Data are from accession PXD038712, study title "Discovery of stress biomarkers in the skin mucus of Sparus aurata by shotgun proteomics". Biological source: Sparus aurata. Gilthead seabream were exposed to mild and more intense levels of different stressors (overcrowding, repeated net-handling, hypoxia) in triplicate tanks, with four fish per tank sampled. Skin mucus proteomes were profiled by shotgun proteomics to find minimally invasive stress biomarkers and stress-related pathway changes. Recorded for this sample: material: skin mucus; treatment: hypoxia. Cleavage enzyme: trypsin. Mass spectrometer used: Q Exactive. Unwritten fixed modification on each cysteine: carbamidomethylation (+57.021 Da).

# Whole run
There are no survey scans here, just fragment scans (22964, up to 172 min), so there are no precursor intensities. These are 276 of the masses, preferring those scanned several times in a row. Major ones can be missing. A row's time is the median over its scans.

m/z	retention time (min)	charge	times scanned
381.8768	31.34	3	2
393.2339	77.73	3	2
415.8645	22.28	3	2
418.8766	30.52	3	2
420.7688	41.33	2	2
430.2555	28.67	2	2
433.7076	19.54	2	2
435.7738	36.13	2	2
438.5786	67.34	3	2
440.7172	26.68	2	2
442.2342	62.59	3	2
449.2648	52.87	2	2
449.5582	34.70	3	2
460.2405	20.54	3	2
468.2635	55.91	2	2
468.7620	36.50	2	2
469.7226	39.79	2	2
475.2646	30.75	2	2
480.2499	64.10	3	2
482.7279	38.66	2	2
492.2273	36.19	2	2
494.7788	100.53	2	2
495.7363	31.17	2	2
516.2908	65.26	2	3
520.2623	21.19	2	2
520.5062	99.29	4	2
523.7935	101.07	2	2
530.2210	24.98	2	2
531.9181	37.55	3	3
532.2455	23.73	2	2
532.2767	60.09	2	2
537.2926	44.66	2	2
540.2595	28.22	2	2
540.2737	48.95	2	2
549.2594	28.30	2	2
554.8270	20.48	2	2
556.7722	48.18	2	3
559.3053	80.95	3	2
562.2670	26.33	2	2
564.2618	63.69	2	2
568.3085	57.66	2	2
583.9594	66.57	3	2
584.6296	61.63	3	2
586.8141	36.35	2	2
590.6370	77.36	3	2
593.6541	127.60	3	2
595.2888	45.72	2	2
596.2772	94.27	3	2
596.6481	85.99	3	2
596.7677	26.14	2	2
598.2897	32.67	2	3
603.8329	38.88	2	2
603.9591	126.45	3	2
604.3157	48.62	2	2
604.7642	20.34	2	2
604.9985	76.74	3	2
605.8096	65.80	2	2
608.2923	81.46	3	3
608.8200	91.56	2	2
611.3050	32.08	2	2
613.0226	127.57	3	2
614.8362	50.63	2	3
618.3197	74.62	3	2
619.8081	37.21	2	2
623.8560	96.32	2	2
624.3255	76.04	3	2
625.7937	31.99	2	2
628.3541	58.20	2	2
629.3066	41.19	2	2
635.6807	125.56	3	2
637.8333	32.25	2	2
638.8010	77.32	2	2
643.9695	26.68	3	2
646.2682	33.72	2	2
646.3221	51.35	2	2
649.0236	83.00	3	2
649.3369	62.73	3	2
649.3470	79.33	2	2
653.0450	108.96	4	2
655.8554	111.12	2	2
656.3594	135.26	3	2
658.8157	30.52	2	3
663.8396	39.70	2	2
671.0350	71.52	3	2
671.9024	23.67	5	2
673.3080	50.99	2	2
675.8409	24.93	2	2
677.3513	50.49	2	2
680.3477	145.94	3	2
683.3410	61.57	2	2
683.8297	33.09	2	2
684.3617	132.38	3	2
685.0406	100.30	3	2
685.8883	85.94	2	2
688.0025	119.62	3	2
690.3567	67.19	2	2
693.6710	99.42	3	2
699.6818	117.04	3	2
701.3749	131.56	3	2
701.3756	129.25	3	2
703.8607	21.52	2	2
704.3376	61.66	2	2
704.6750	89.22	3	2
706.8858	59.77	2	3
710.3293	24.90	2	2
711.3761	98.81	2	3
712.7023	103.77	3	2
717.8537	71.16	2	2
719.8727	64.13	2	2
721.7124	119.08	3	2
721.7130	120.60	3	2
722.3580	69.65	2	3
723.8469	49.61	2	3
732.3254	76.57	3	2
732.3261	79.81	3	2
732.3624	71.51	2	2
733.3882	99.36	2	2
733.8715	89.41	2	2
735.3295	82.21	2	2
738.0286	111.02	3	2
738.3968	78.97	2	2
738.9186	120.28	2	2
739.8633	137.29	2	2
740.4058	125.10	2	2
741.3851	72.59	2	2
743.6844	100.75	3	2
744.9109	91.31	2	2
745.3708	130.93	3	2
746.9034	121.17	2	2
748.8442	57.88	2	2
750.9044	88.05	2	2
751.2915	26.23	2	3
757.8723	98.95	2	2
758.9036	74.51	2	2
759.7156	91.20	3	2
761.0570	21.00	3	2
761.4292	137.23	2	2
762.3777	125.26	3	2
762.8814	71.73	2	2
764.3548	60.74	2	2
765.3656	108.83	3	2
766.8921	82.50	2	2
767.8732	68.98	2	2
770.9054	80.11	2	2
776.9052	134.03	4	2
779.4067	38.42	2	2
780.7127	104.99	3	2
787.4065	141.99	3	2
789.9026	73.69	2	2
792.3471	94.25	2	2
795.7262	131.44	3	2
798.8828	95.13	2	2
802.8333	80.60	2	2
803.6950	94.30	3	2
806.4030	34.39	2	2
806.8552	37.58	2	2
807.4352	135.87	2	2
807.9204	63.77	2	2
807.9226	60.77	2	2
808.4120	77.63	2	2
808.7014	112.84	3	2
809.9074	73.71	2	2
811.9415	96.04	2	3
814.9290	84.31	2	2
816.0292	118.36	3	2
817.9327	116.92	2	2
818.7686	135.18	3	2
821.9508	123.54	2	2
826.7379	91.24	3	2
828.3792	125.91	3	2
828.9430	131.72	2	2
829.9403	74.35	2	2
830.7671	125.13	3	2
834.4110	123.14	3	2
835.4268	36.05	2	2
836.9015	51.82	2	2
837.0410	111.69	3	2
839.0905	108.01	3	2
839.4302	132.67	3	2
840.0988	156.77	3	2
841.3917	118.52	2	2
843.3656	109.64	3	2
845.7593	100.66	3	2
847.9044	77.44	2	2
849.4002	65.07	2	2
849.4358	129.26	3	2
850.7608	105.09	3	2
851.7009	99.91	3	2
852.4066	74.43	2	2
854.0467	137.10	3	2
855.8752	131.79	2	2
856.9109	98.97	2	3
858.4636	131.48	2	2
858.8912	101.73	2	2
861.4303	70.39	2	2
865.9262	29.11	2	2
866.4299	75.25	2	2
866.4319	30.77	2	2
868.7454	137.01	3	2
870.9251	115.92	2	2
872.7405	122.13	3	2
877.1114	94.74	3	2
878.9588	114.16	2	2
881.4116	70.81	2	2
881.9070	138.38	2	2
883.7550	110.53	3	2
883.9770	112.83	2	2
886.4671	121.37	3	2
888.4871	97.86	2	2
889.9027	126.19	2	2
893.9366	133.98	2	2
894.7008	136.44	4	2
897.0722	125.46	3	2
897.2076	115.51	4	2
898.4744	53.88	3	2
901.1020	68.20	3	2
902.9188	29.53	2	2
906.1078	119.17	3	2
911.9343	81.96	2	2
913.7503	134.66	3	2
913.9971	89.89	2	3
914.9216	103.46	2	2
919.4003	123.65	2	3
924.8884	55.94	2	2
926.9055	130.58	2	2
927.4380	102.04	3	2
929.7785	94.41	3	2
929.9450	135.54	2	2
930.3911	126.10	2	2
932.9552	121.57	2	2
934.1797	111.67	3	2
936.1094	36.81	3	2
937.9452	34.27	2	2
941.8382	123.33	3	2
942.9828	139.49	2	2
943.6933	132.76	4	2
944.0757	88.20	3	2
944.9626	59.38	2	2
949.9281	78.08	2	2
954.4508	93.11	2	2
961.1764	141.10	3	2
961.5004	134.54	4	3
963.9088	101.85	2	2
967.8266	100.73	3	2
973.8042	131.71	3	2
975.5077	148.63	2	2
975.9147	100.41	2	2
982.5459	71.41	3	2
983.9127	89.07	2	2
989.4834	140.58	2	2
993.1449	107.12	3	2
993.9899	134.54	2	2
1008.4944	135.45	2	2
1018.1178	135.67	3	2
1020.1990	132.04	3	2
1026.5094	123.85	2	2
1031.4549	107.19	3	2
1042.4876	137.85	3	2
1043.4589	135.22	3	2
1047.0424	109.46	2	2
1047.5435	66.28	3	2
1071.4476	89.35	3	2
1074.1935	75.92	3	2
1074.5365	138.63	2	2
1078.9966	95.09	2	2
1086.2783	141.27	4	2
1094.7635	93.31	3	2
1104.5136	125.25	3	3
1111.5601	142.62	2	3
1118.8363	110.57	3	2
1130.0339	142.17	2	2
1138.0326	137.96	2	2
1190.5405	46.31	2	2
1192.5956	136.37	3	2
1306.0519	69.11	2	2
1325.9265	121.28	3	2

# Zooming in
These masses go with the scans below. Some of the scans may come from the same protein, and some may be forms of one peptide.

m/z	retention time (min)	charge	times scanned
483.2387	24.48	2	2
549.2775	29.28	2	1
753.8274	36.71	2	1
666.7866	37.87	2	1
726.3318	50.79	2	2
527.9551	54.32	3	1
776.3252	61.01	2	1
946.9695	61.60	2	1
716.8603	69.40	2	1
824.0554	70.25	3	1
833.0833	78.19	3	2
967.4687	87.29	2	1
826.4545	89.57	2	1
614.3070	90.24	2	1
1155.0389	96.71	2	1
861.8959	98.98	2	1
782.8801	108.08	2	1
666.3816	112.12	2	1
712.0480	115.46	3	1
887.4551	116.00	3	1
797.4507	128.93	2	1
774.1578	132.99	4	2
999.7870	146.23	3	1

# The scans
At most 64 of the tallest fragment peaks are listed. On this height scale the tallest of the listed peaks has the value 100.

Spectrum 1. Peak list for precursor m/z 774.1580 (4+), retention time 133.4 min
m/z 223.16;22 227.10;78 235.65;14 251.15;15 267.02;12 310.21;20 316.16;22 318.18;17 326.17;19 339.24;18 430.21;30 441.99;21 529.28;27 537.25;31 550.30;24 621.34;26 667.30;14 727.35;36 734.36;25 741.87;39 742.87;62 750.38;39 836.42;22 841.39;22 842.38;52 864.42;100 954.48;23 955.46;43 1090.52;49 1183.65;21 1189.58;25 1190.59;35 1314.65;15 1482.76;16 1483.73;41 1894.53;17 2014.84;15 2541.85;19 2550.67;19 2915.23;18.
Peak identities:
- 318.18: y3 +GNK
- 727.35: y8
- 841.39: y9 +N
- 954.48: y10 +I
- 1314.65: y13 +FNV
- 1482.76: y15 +PA
- 741.87: y15^2+
- 251.15: b2 +HI
- 550.30: b5 +ADL
- 621.34: b6 +A
- 750.38: b7 +E
- 864.42: b8 +N
- 1090.52: b10 +PE
- 1189.58: b11 +V
- 537.25: b10-17^2+
- 223.16: a2
- 836.42: a8
- 227.10: int PE
- 310.21: int LPV
- 316.16: int PAF
- 326.17: int PEV
- 430.21: int PAFN
- 529.28: int PAFNV
- 1190.59: b11 isotope
Candidate sequences: {"HIADLAENPEVILPVPAFNVINGGSHAGNK": "highly likely"}
Source protein: phosphopyruvate hydratase (eno1b, A0A671XLL4)

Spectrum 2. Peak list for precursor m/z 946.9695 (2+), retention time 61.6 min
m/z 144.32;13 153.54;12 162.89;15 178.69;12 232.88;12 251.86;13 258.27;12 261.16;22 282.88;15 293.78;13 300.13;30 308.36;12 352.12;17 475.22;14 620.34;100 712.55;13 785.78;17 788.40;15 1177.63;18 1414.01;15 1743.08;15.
Peak identities:
- 261.16: y2 +NK
- 620.34: y5 +PYV
- 1177.63: y11
- 300.13: b3 +NGQ
- 788.40: y15-18^2+
Candidate sequences: {"NGQSVTEGTSVNVPYVNK": "about even"}
Source protein: a variant or close relative of HLA class II histocompatibility antigen, DP alpha 1 chain-like (LOC115577694, A0A671TW68), if the peptide is right

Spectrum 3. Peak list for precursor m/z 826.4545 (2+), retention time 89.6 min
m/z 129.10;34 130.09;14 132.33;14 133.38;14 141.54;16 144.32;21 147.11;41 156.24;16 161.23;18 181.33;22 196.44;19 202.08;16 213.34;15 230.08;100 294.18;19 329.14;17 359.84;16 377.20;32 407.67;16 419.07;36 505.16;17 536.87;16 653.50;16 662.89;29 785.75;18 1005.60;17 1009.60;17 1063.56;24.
Peak identities:
- 147.11: y1 +K
- 377.20: y3 +TE
- 1009.60: y9
- 230.08: b2 +DN
- 329.14: b3 +V
- 1063.56: b11
- 129.10: y1-18
- 130.09: y1-17
- 202.08: a2
Candidate sequences: {"DNVSGGIAHLVVITEK": "highly likely"}
Source protein: proteasome endopeptidase complex (psmb12, A0A671XGN4)

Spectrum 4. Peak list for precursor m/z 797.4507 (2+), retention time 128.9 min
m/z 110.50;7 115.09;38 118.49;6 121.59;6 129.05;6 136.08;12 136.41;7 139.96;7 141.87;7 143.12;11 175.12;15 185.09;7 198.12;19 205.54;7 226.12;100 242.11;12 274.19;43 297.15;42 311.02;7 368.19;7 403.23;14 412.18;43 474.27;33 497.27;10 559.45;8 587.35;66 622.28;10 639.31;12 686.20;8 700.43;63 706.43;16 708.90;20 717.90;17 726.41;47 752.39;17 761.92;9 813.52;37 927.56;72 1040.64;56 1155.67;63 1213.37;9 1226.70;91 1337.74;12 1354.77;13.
Peak identities:
- 175.12: y1 +R
- 274.19: y2 +V
- 403.23: y3 +E
- 474.27: y4 +A
- 587.35: y5 +L
- 700.43: y6 +I
- 813.52: y7 +L
- 927.56: y8 +N
- 1040.64: y9 +L
- 1155.67: y10 +D
- 1226.70: y11 +A
- 1354.77: y12 +Q
- 726.41: y13^2+ +P
- 761.92: y14^2+ +A
- 368.19: b4
- 1337.74: y12-17
- 717.90: y13-17^2+
- 115.09: a2
- 198.12: int PQ-28
- 226.12: int PQ
- 297.15: int APQ
- 412.18: int PQAD
- 639.31: int PQADLN
Candidate sequences: {"AAPQADLNLILAEVR": "almost certain"}
Source protein: Keratin, type I cytoskeletal 13-like (LOC115576003, A0A671WE89) (or a close relative)

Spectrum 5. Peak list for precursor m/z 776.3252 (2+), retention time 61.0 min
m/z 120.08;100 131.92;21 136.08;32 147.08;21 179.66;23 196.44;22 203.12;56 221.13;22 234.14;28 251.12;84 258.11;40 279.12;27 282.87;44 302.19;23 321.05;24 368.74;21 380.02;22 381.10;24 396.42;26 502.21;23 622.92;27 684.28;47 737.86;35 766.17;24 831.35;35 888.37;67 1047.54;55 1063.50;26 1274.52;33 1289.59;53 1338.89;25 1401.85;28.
Peak identities:
- 234.14: y2 +SK
- 684.28: y6
- 831.35: y7 +F
- 888.37: y8 +G
- 279.12: b2 +FM
- 251.12: a2
- 120.08: imm F
- 136.08: imm Y
Candidate sequences: {"FMEQQGFGDDYSK": "highly likely"}
Source protein: Beta-hexosaminidase (HEXB, A0A671W3X0)

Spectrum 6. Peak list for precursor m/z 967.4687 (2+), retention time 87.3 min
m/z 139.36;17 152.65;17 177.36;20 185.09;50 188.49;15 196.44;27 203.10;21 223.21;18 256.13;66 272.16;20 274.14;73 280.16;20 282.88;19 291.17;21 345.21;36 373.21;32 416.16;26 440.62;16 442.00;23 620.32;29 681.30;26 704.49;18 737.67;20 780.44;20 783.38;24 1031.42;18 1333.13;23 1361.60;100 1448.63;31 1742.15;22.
Peak identities:
- 291.17: y3 +GSK
- 620.32: y6 +TLN[Deamidated]
- 783.38: y7 +Y
- 1361.60: y12
- 681.30: y12^2+
- 1448.63: y13 +S
- 203.10: b2 +TT
- 274.14: b3 +A
- 373.21: b4 +V
- 185.09: b2-18
- 256.13: b3-18
- 345.21: a4
- 272.16: int TAV
- 416.16: int PCGT
Candidate sequences: {"TTAVLSPCGTYYTLN[Deamidated]GSK": "highly likely"}
Source protein: Very long-chain specific acyl-CoA dehydrogenase, mitochondrial (ACADVL, A0A671WET0)

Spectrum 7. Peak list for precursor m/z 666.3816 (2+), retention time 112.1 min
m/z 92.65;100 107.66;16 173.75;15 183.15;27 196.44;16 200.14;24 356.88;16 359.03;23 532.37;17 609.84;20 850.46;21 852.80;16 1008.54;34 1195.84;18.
Peak identities:
- 850.46: y8
- 1008.54: y10 +TG
- 609.84: y12^2+ +PL
- 183.15: a2
Candidate sequences: {"LPLTGDVITAFGK": "highly likely"}
Source protein: ATP synthase peripheral stalk subunit OSCP, mitochondrial (ATP5O, A0A0F6MX75)

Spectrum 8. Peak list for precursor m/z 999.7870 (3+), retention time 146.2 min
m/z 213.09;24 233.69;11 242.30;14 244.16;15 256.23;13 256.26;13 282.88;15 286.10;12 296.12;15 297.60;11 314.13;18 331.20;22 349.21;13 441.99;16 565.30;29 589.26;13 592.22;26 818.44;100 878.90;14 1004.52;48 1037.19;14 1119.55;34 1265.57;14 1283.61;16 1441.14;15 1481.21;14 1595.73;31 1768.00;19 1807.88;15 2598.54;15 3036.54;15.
Peak identities:
- 244.16: y2 +PK
- 331.20: y3 +S
- 565.30: y5 +SF
- 818.44: y8 +PGV
- 1004.52: y9 +W
- 1119.55: y10 +D
- 1595.73: y14
- 589.26: b5
- 1265.57: y11-17
- 213.09: int PD
- 296.12: int PDT-18
- 314.13: int PDT
- 592.22: int PDTYD
Candidate sequences: {"STVWDTSYDSFLPDTYDWPGVSFSPK": "highly likely"}
Source protein: Malic enzyme (ME2, A0A671UBY2)

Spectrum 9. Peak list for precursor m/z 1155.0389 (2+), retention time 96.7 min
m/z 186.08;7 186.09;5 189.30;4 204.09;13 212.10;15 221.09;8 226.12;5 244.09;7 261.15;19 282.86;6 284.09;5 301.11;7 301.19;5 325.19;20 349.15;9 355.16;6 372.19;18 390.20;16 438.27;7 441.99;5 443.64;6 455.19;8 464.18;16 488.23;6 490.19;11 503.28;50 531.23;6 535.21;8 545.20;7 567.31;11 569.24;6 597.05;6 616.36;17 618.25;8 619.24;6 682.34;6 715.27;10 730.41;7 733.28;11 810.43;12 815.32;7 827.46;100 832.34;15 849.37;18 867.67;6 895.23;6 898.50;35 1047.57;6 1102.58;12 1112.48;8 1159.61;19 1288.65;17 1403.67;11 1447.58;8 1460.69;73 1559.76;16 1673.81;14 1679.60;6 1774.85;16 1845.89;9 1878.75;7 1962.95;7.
Peak identities:
- 261.15: y2 +NK
- 390.20: y3 +E
- 503.28: y4 +L
- 616.36: y5 +I
- 730.41: y6 +N
- 827.46: y7 +P
- 898.50: y8 +A
- 1102.58: y10 +GF
- 1159.61: y11 +G
- 1288.65: y12 +E
- 1403.67: y13 +D
- 1460.69: y14 +G
- 1559.76: y15 +V
- 1673.81: y16 +N
- 1774.85: y17 +T
- 1845.89: y18 +A
- 221.09: b2 +YG
- 349.15: b3 +Q
- 464.18: b4 +D
- 535.21: b5 +A
- 849.37: b8 +TNV
- 372.19: y3-18
- 810.43: y7-17
- 618.25: b6-18
- 619.24: b6-17
- 733.28: b7-17
- 832.34: b8-17
- 186.09: int GQ
- 212.10: int PN
- 244.09: int QD
- 301.11: int GQD
- 325.19: int PNI
- 438.27: int PNIL
- 567.31: int PNILE
Candidate sequences: {"YGQDATNVGDEGGFAPNILENK": "almost certain"}
Source protein: phosphopyruvate hydratase (eno1b, A0A671XLL4)

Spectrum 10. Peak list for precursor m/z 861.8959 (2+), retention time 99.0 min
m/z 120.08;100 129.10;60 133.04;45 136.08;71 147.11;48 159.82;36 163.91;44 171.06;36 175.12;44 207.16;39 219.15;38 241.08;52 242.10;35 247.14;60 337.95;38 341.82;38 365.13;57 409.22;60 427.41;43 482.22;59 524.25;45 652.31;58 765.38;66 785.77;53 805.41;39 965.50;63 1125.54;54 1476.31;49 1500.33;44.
Peak identities:
- 175.12: y1 +R
- 409.22: y3 +AY
- 524.25: y4 +D
- 652.31: y5 +Q
- 765.38: y6 +L
- 965.50: y8 +SL
- 1125.54: y9 +C
- 133.04: imm C(cam)
- 136.08: imm Y
Candidate sequences: {"[Gln->pyro-Glu]-QSSAGPSCSLLQDAYR": "highly likely"}
Source protein: Beta-hexosaminidase (HEXB, A0A671W3X0)

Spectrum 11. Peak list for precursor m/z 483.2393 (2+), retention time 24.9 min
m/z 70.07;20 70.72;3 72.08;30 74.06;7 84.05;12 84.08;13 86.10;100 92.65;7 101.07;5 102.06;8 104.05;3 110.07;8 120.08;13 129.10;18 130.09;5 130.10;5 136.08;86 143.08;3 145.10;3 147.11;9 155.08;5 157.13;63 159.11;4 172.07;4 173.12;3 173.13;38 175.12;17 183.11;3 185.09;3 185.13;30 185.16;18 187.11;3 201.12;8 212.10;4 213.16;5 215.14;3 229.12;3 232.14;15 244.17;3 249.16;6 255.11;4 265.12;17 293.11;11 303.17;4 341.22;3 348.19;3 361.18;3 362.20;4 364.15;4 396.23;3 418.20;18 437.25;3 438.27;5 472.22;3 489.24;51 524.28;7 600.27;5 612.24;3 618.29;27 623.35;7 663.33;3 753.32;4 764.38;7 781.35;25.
Peak identities:
- 175.12: y1 +R
- 232.14: y2 +G
- 361.18: y3 +E
- 418.20: y4 +G
- 489.24: y5 +A
- 618.29: y6 +E
- 781.35: y7 +Y
- 185.13: b2 +AL
- 348.19: b3 +Y
- 472.22: y5-17
- 600.27: y6-18
- 157.13: a2
- 265.12: int YE-28
- 293.11: int YE
- 364.15: int YEA
- 84.05: imm E-18
- 86.10: imm L/I
- 102.06: imm E
- 136.08: imm Y
Candidate sequences: {"ALYEAGEGR": "almost certain"}
Source protein: Annexin (ANXA1, A0A671W6F6)

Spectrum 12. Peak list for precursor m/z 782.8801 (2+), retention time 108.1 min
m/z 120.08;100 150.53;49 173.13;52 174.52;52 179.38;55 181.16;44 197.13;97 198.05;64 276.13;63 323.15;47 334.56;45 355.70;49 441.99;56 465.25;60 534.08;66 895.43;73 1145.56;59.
Peak identities:
- 465.25: y5
- 895.43: y9
- 197.13: b2 +VP
- 120.08: imm F
Candidate sequences: {"VPAECLLGEMGGGFK": "about even"}
Source protein: Very long-chain specific acyl-CoA dehydrogenase, mitochondrial (ACADVL, A0A671WET0), if the peptide is right

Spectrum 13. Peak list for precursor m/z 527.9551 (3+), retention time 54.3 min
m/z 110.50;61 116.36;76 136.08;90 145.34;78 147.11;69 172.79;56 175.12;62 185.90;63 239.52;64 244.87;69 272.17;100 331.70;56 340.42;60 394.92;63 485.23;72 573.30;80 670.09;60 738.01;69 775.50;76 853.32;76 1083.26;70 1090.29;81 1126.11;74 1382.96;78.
Peak identities: none
Candidate sequences: no confident match

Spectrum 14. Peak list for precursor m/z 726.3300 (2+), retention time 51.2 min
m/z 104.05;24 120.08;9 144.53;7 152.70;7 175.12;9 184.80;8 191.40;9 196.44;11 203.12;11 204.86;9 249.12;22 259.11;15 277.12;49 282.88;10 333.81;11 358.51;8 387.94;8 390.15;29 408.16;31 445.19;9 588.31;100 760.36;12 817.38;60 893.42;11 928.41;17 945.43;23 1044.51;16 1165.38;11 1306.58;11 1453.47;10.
Peak identities:
- 175.12: y1 +R
- 588.31: y6
- 760.36: y8 +GD
- 817.38: y9 +G
- 945.43: y10 +Q
- 1044.51: y11 +V
- 277.12: b2 +EF
- 408.16: b3 +M
- 928.41: y10-17
- 259.11: b2-18
- 390.15: b3-18
- 249.12: a2
- 104.05: imm M
- 120.08: imm F
Candidate sequences: {"EFMVQGGDPTGTGR": "almost certain"}
Source protein: Peptidyl-prolyl cis-trans isomerase (PPIL1, A0A671XT14)

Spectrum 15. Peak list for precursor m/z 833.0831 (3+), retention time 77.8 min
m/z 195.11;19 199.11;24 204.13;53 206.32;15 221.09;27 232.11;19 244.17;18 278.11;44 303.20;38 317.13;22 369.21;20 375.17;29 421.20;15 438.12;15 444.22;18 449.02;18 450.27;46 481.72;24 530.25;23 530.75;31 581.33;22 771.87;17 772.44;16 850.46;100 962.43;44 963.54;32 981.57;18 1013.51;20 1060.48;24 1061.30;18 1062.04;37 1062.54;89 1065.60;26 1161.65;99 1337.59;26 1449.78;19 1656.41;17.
Peak identities:
- 204.13: y2 +GK
- 303.20: y3 +V
- 450.27: y4 +F
- 850.46: y8
- 963.54: y9 +I
- 1161.65: y11 +PT
- 581.33: y11^2+
- 1013.51: y20^2+
- 1062.04: y21^2+ +P
- 221.09: b2 +YG
- 278.11: b3 +G
- 375.17: b4 +P
- 195.11: int PP
- 199.11: int PT
- 369.21: int PTIG
- 421.20: int PPPE
- 1062.54: y21^2+ isotope
Candidate sequences: {"YGGPPPESAHSGAQPTIGTEIFVGK": "highly likely"}
Source protein: Synaptotagmin binding, cytoplasmic RNA interacting protein, like (SYNCRIP, A0A671YXQ6)

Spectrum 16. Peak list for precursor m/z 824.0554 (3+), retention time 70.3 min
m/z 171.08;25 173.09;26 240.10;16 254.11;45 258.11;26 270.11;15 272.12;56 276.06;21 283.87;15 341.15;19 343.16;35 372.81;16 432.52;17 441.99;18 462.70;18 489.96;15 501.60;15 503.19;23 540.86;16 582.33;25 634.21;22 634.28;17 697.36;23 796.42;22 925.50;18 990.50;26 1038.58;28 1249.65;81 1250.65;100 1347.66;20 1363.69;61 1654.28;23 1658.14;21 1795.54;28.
Peak identities:
- 582.33: y5
- 697.36: y6 +D
- 796.42: y7 +V
- 1249.65: y11
- 1363.69: y12 +N
- 171.08: b2-18
- 272.12: b3-18
- 343.16: b4-18
- 258.11: int AAD
- 503.19: int CDIN
- 1250.65: y11 isotope
Candidate sequences: {"STTAADATCDINPDLQVDAHLNK": "about even"}
Source protein: Ubiquitin-like modifier-activating enzyme 6 (UBA6, A0A671UDF8), if the peptide is right

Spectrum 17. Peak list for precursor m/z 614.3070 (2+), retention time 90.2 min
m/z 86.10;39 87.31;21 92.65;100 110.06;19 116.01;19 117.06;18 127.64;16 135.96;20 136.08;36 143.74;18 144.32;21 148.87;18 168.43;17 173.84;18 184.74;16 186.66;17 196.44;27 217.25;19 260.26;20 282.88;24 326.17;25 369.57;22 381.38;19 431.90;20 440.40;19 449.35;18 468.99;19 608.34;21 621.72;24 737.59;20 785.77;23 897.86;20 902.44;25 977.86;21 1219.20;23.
Peak identities:
- 608.34: y5
- 902.44: y7 +YM
- 326.17: b3 +DPL
- 86.10: imm L/I
- 136.08: imm Y
Candidate sequences: {"DPLYMGLYQK": "about even"}
Source protein: Malic enzyme (ME2, A0A671UBY2), if the peptide is right

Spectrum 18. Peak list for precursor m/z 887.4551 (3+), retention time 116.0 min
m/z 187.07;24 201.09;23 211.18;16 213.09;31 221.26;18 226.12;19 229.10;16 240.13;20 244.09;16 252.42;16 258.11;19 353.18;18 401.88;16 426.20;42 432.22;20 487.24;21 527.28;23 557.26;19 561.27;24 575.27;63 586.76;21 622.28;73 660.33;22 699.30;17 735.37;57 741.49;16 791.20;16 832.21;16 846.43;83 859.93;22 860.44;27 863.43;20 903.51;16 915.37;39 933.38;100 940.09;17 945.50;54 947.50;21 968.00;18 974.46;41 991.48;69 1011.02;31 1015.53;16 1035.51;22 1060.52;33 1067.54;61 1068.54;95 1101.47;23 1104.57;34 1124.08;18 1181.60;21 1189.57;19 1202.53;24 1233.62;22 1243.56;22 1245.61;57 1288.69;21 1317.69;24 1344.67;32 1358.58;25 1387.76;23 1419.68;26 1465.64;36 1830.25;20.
Peak identities: none
Candidate sequences: not identified

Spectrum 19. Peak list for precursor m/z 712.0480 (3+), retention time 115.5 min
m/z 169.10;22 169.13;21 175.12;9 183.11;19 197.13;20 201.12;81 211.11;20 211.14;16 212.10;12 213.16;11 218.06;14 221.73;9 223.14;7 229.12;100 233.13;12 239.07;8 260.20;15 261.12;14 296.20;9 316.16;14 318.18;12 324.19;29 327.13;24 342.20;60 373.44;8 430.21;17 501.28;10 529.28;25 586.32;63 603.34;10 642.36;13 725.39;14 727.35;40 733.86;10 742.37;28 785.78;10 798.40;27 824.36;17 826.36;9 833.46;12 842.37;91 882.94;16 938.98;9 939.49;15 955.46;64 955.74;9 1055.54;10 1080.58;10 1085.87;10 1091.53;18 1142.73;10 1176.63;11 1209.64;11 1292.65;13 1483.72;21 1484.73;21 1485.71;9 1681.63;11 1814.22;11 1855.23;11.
Peak identities:
- 318.18: y3 +GNK
- 727.35: y8
- 842.37: y9 +N[Deamidated]
- 955.46: y10 +I
- 1483.72: y15
- 742.37: y15^2+
- 229.12: b2 +EV
- 342.20: b3 +I
- 824.36: y9-18
- 211.11: b2-18
- 324.19: b3-18
- 201.12: a2
- 169.10: int PA
- 169.13: int PV-28
- 197.13: int PV
- 211.14: int LP
- 213.16: int VI
- 316.16: int PAF
- 430.21: int PAFN
- 529.28: int PAFNV
- 642.36: int PAFNVI
- 1484.73: y15 isotope
Candidate sequences: {"EVILPVPAFNVIN[Deamidated]GGSHAGNK": "highly likely"}
Source protein: phosphopyruvate hydratase (eno1b, A0A671XLL4)

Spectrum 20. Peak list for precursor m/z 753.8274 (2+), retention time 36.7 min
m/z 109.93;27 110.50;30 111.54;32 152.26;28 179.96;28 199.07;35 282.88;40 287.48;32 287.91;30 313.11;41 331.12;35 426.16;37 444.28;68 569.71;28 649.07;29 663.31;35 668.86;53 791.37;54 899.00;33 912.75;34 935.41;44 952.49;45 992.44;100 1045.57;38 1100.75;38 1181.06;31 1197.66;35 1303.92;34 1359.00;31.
Peak identities:
- 663.31: y5
- 791.37: y7 +GA
- 935.41: y9 +GS
- 992.44: y10 +G
- 426.16: b4-18
- 313.11: int DTN-18
- 331.12: int DTN
Candidate sequences: {"[Acetyl]-ADTNAGGSGANCLEK": "highly likely"}
Source protein: Proteolipid protein 2 (PLP2, A0A671VVA7)

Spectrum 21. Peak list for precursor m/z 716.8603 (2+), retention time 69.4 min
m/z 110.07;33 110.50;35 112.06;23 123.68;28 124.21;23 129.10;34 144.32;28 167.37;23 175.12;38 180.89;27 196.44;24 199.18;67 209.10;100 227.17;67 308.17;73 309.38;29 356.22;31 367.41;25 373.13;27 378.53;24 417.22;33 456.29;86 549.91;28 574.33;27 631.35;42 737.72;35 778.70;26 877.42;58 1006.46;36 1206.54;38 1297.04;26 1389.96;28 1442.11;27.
Peak identities:
- 175.12: y1 +R
- 417.22: y3 +NQ
- 631.35: y5 +TL
- 877.42: y7 +DM
- 1006.46: y8 +E
- 1206.54: y10 +EA
- 227.17: b2 +LL
- 356.22: b3 +E
- 199.18: a2
Candidate sequences: {"LLEAEDMTLNQR": "almost certain"}
Source protein: Extended synaptotagmin 2 (ESYT2, A0A671Z2Z0)

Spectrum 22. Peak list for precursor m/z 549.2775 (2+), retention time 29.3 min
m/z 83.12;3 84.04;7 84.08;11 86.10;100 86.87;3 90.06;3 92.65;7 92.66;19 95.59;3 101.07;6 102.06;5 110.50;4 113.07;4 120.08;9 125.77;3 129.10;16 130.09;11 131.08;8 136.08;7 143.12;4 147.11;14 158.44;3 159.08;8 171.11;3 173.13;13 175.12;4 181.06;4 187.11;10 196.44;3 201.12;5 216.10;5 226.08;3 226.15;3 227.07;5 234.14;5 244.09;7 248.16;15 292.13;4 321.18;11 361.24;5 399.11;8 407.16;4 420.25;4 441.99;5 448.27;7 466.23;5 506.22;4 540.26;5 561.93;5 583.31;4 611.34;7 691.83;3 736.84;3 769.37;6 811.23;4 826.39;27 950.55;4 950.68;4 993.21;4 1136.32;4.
Peak identities:
- 147.11: y1 +K
- 234.14: y2 +S
- 321.18: y3 +S
- 420.25: y4 +V
- 583.31: y5 +Y
- 769.37: y7 +GE
- 826.39: y8 +G
- 159.08: b2 +AS
- 129.10: y1-18
- 130.09: y1-17
- 131.08: a2
- 143.12: int IG-28
- 171.11: int IG
- 173.13: int SI-28
- 187.11: int VS
- 201.12: int SI
- 226.08: int GGE-18
- 244.09: int GGE
- 407.16: int GGEY
- 84.04: imm E-18
- 84.08: imm K-17
- 86.10: imm L/I
- 102.06: imm E
- 136.08: imm Y
Candidate sequences: {"ASIGGEYVSSK": "almost certain"}
Source protein: proteasome endopeptidase complex (psmb12, A0A671XGN4)

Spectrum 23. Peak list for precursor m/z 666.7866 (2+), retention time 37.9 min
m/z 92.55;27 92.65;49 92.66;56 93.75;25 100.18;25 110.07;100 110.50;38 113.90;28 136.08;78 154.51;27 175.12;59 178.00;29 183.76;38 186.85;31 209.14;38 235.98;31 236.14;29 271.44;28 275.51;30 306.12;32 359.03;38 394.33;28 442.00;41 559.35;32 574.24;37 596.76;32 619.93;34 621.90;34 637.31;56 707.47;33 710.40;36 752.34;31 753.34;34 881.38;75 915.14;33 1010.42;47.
Peak identities:
- 175.12: y1 +R
- 637.31: y5
- 752.34: y6 +D
- 881.38: y7 +E
- 1010.42: y8 +E
- 574.24: y9^2+ +H
- 306.12: b3-17
- 110.07: imm H
Candidate sequences: {"ANHEEDLMSMR": "almost certain"}
Source protein: Keratin, type I cytoskeletal 13-like (LOC115576003, A0A671WE89) (or a close relative)

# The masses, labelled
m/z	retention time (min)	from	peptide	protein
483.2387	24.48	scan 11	ALYEAGEGR	ANXA1
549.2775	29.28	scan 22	ASIGGEYVSSK	psmb12
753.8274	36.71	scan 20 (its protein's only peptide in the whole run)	[Acetyl]-ADTNAGGSGANCLEK	PLP2 (rests on one peptide)
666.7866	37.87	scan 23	ANHEEDLMSMR	Keratin, type I cytoskeletal 13-like (A0A671WE89) (or a close relative)
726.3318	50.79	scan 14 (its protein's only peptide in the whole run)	EFMVQGGDPTGTGR	PPIL1 (rests on one peptide)
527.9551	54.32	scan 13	no label	-
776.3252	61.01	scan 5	FMEQQGFGDDYSK	HEXB
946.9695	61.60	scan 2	NGQSVTEGTSVNVPYVNK (uncertain)	a variant or close relative of HLA class II histocompatibility antigen, DP alpha 1 chain-like (A0A671TW68), if the peptide is right
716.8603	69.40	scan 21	LLEAEDMTLNQR	ESYT2
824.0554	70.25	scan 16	STTAADATCDINPDLQVDAHLNK (uncertain)	UBA6, if the peptide is right
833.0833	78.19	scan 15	YGGPPPESAHSGAQPTIGTEIFVGK	SYNCRIP
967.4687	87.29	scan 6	TTAVLSPCGTYYTLN[Deamidated]GSK	ACADVL
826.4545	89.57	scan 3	DNVSGGIAHLVVITEK	psmb12
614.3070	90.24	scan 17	DPLYMGLYQK (uncertain)	ME2, if the peptide is right
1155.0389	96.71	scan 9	YGQDATNVGDEGGFAPNILENK	eno1b
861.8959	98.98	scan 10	[Gln->pyro-Glu]-QSSAGPSCSLLQDAYR	HEXB
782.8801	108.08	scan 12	VPAECLLGEMGGGFK (uncertain)	ACADVL, if the peptide is right
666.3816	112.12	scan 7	LPLTGDVITAFGK	ATP5O
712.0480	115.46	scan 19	EVILPVPAFNVIN[Deamidated]GGSHAGNK	eno1b
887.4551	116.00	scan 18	no label	-
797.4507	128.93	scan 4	AAPQADLNLILAEVR	Keratin, type I cytoskeletal 13-like (A0A671WE89) (or a close relative)
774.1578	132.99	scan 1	HIADLAENPEVILPVPAFNVINGGSHAGNK	eno1b
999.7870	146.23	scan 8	STVWDTSYDSFLPDTYDWPGVSFSPK	ME2

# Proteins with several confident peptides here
- Scans 1, 9 and 19: 3 peptides of phosphopyruvate hydratase (eno1b, A0A671XLL4). These scans cover residues 140-169 and 207-228 of its 441 residues.
- Scans 3 and 22: 2 peptides of proteasome endopeptidase complex (psmb12, A0A671XGN4). These scans cover residues 36-46 and 184-199 of its 217 residues.
- Scans 4 and 23: 2 peptides of Keratin, type I cytoskeletal 13-like (LOC115576003, A0A671WE89). These scans cover residues 237-247 and 260-274 of its 409 residues.
- Scans 5 and 10: 2 peptides of Beta-hexosaminidase (HEXB, A0A671W3X0). These scans cover residues 77-92 and 366-378 of its 556 residues.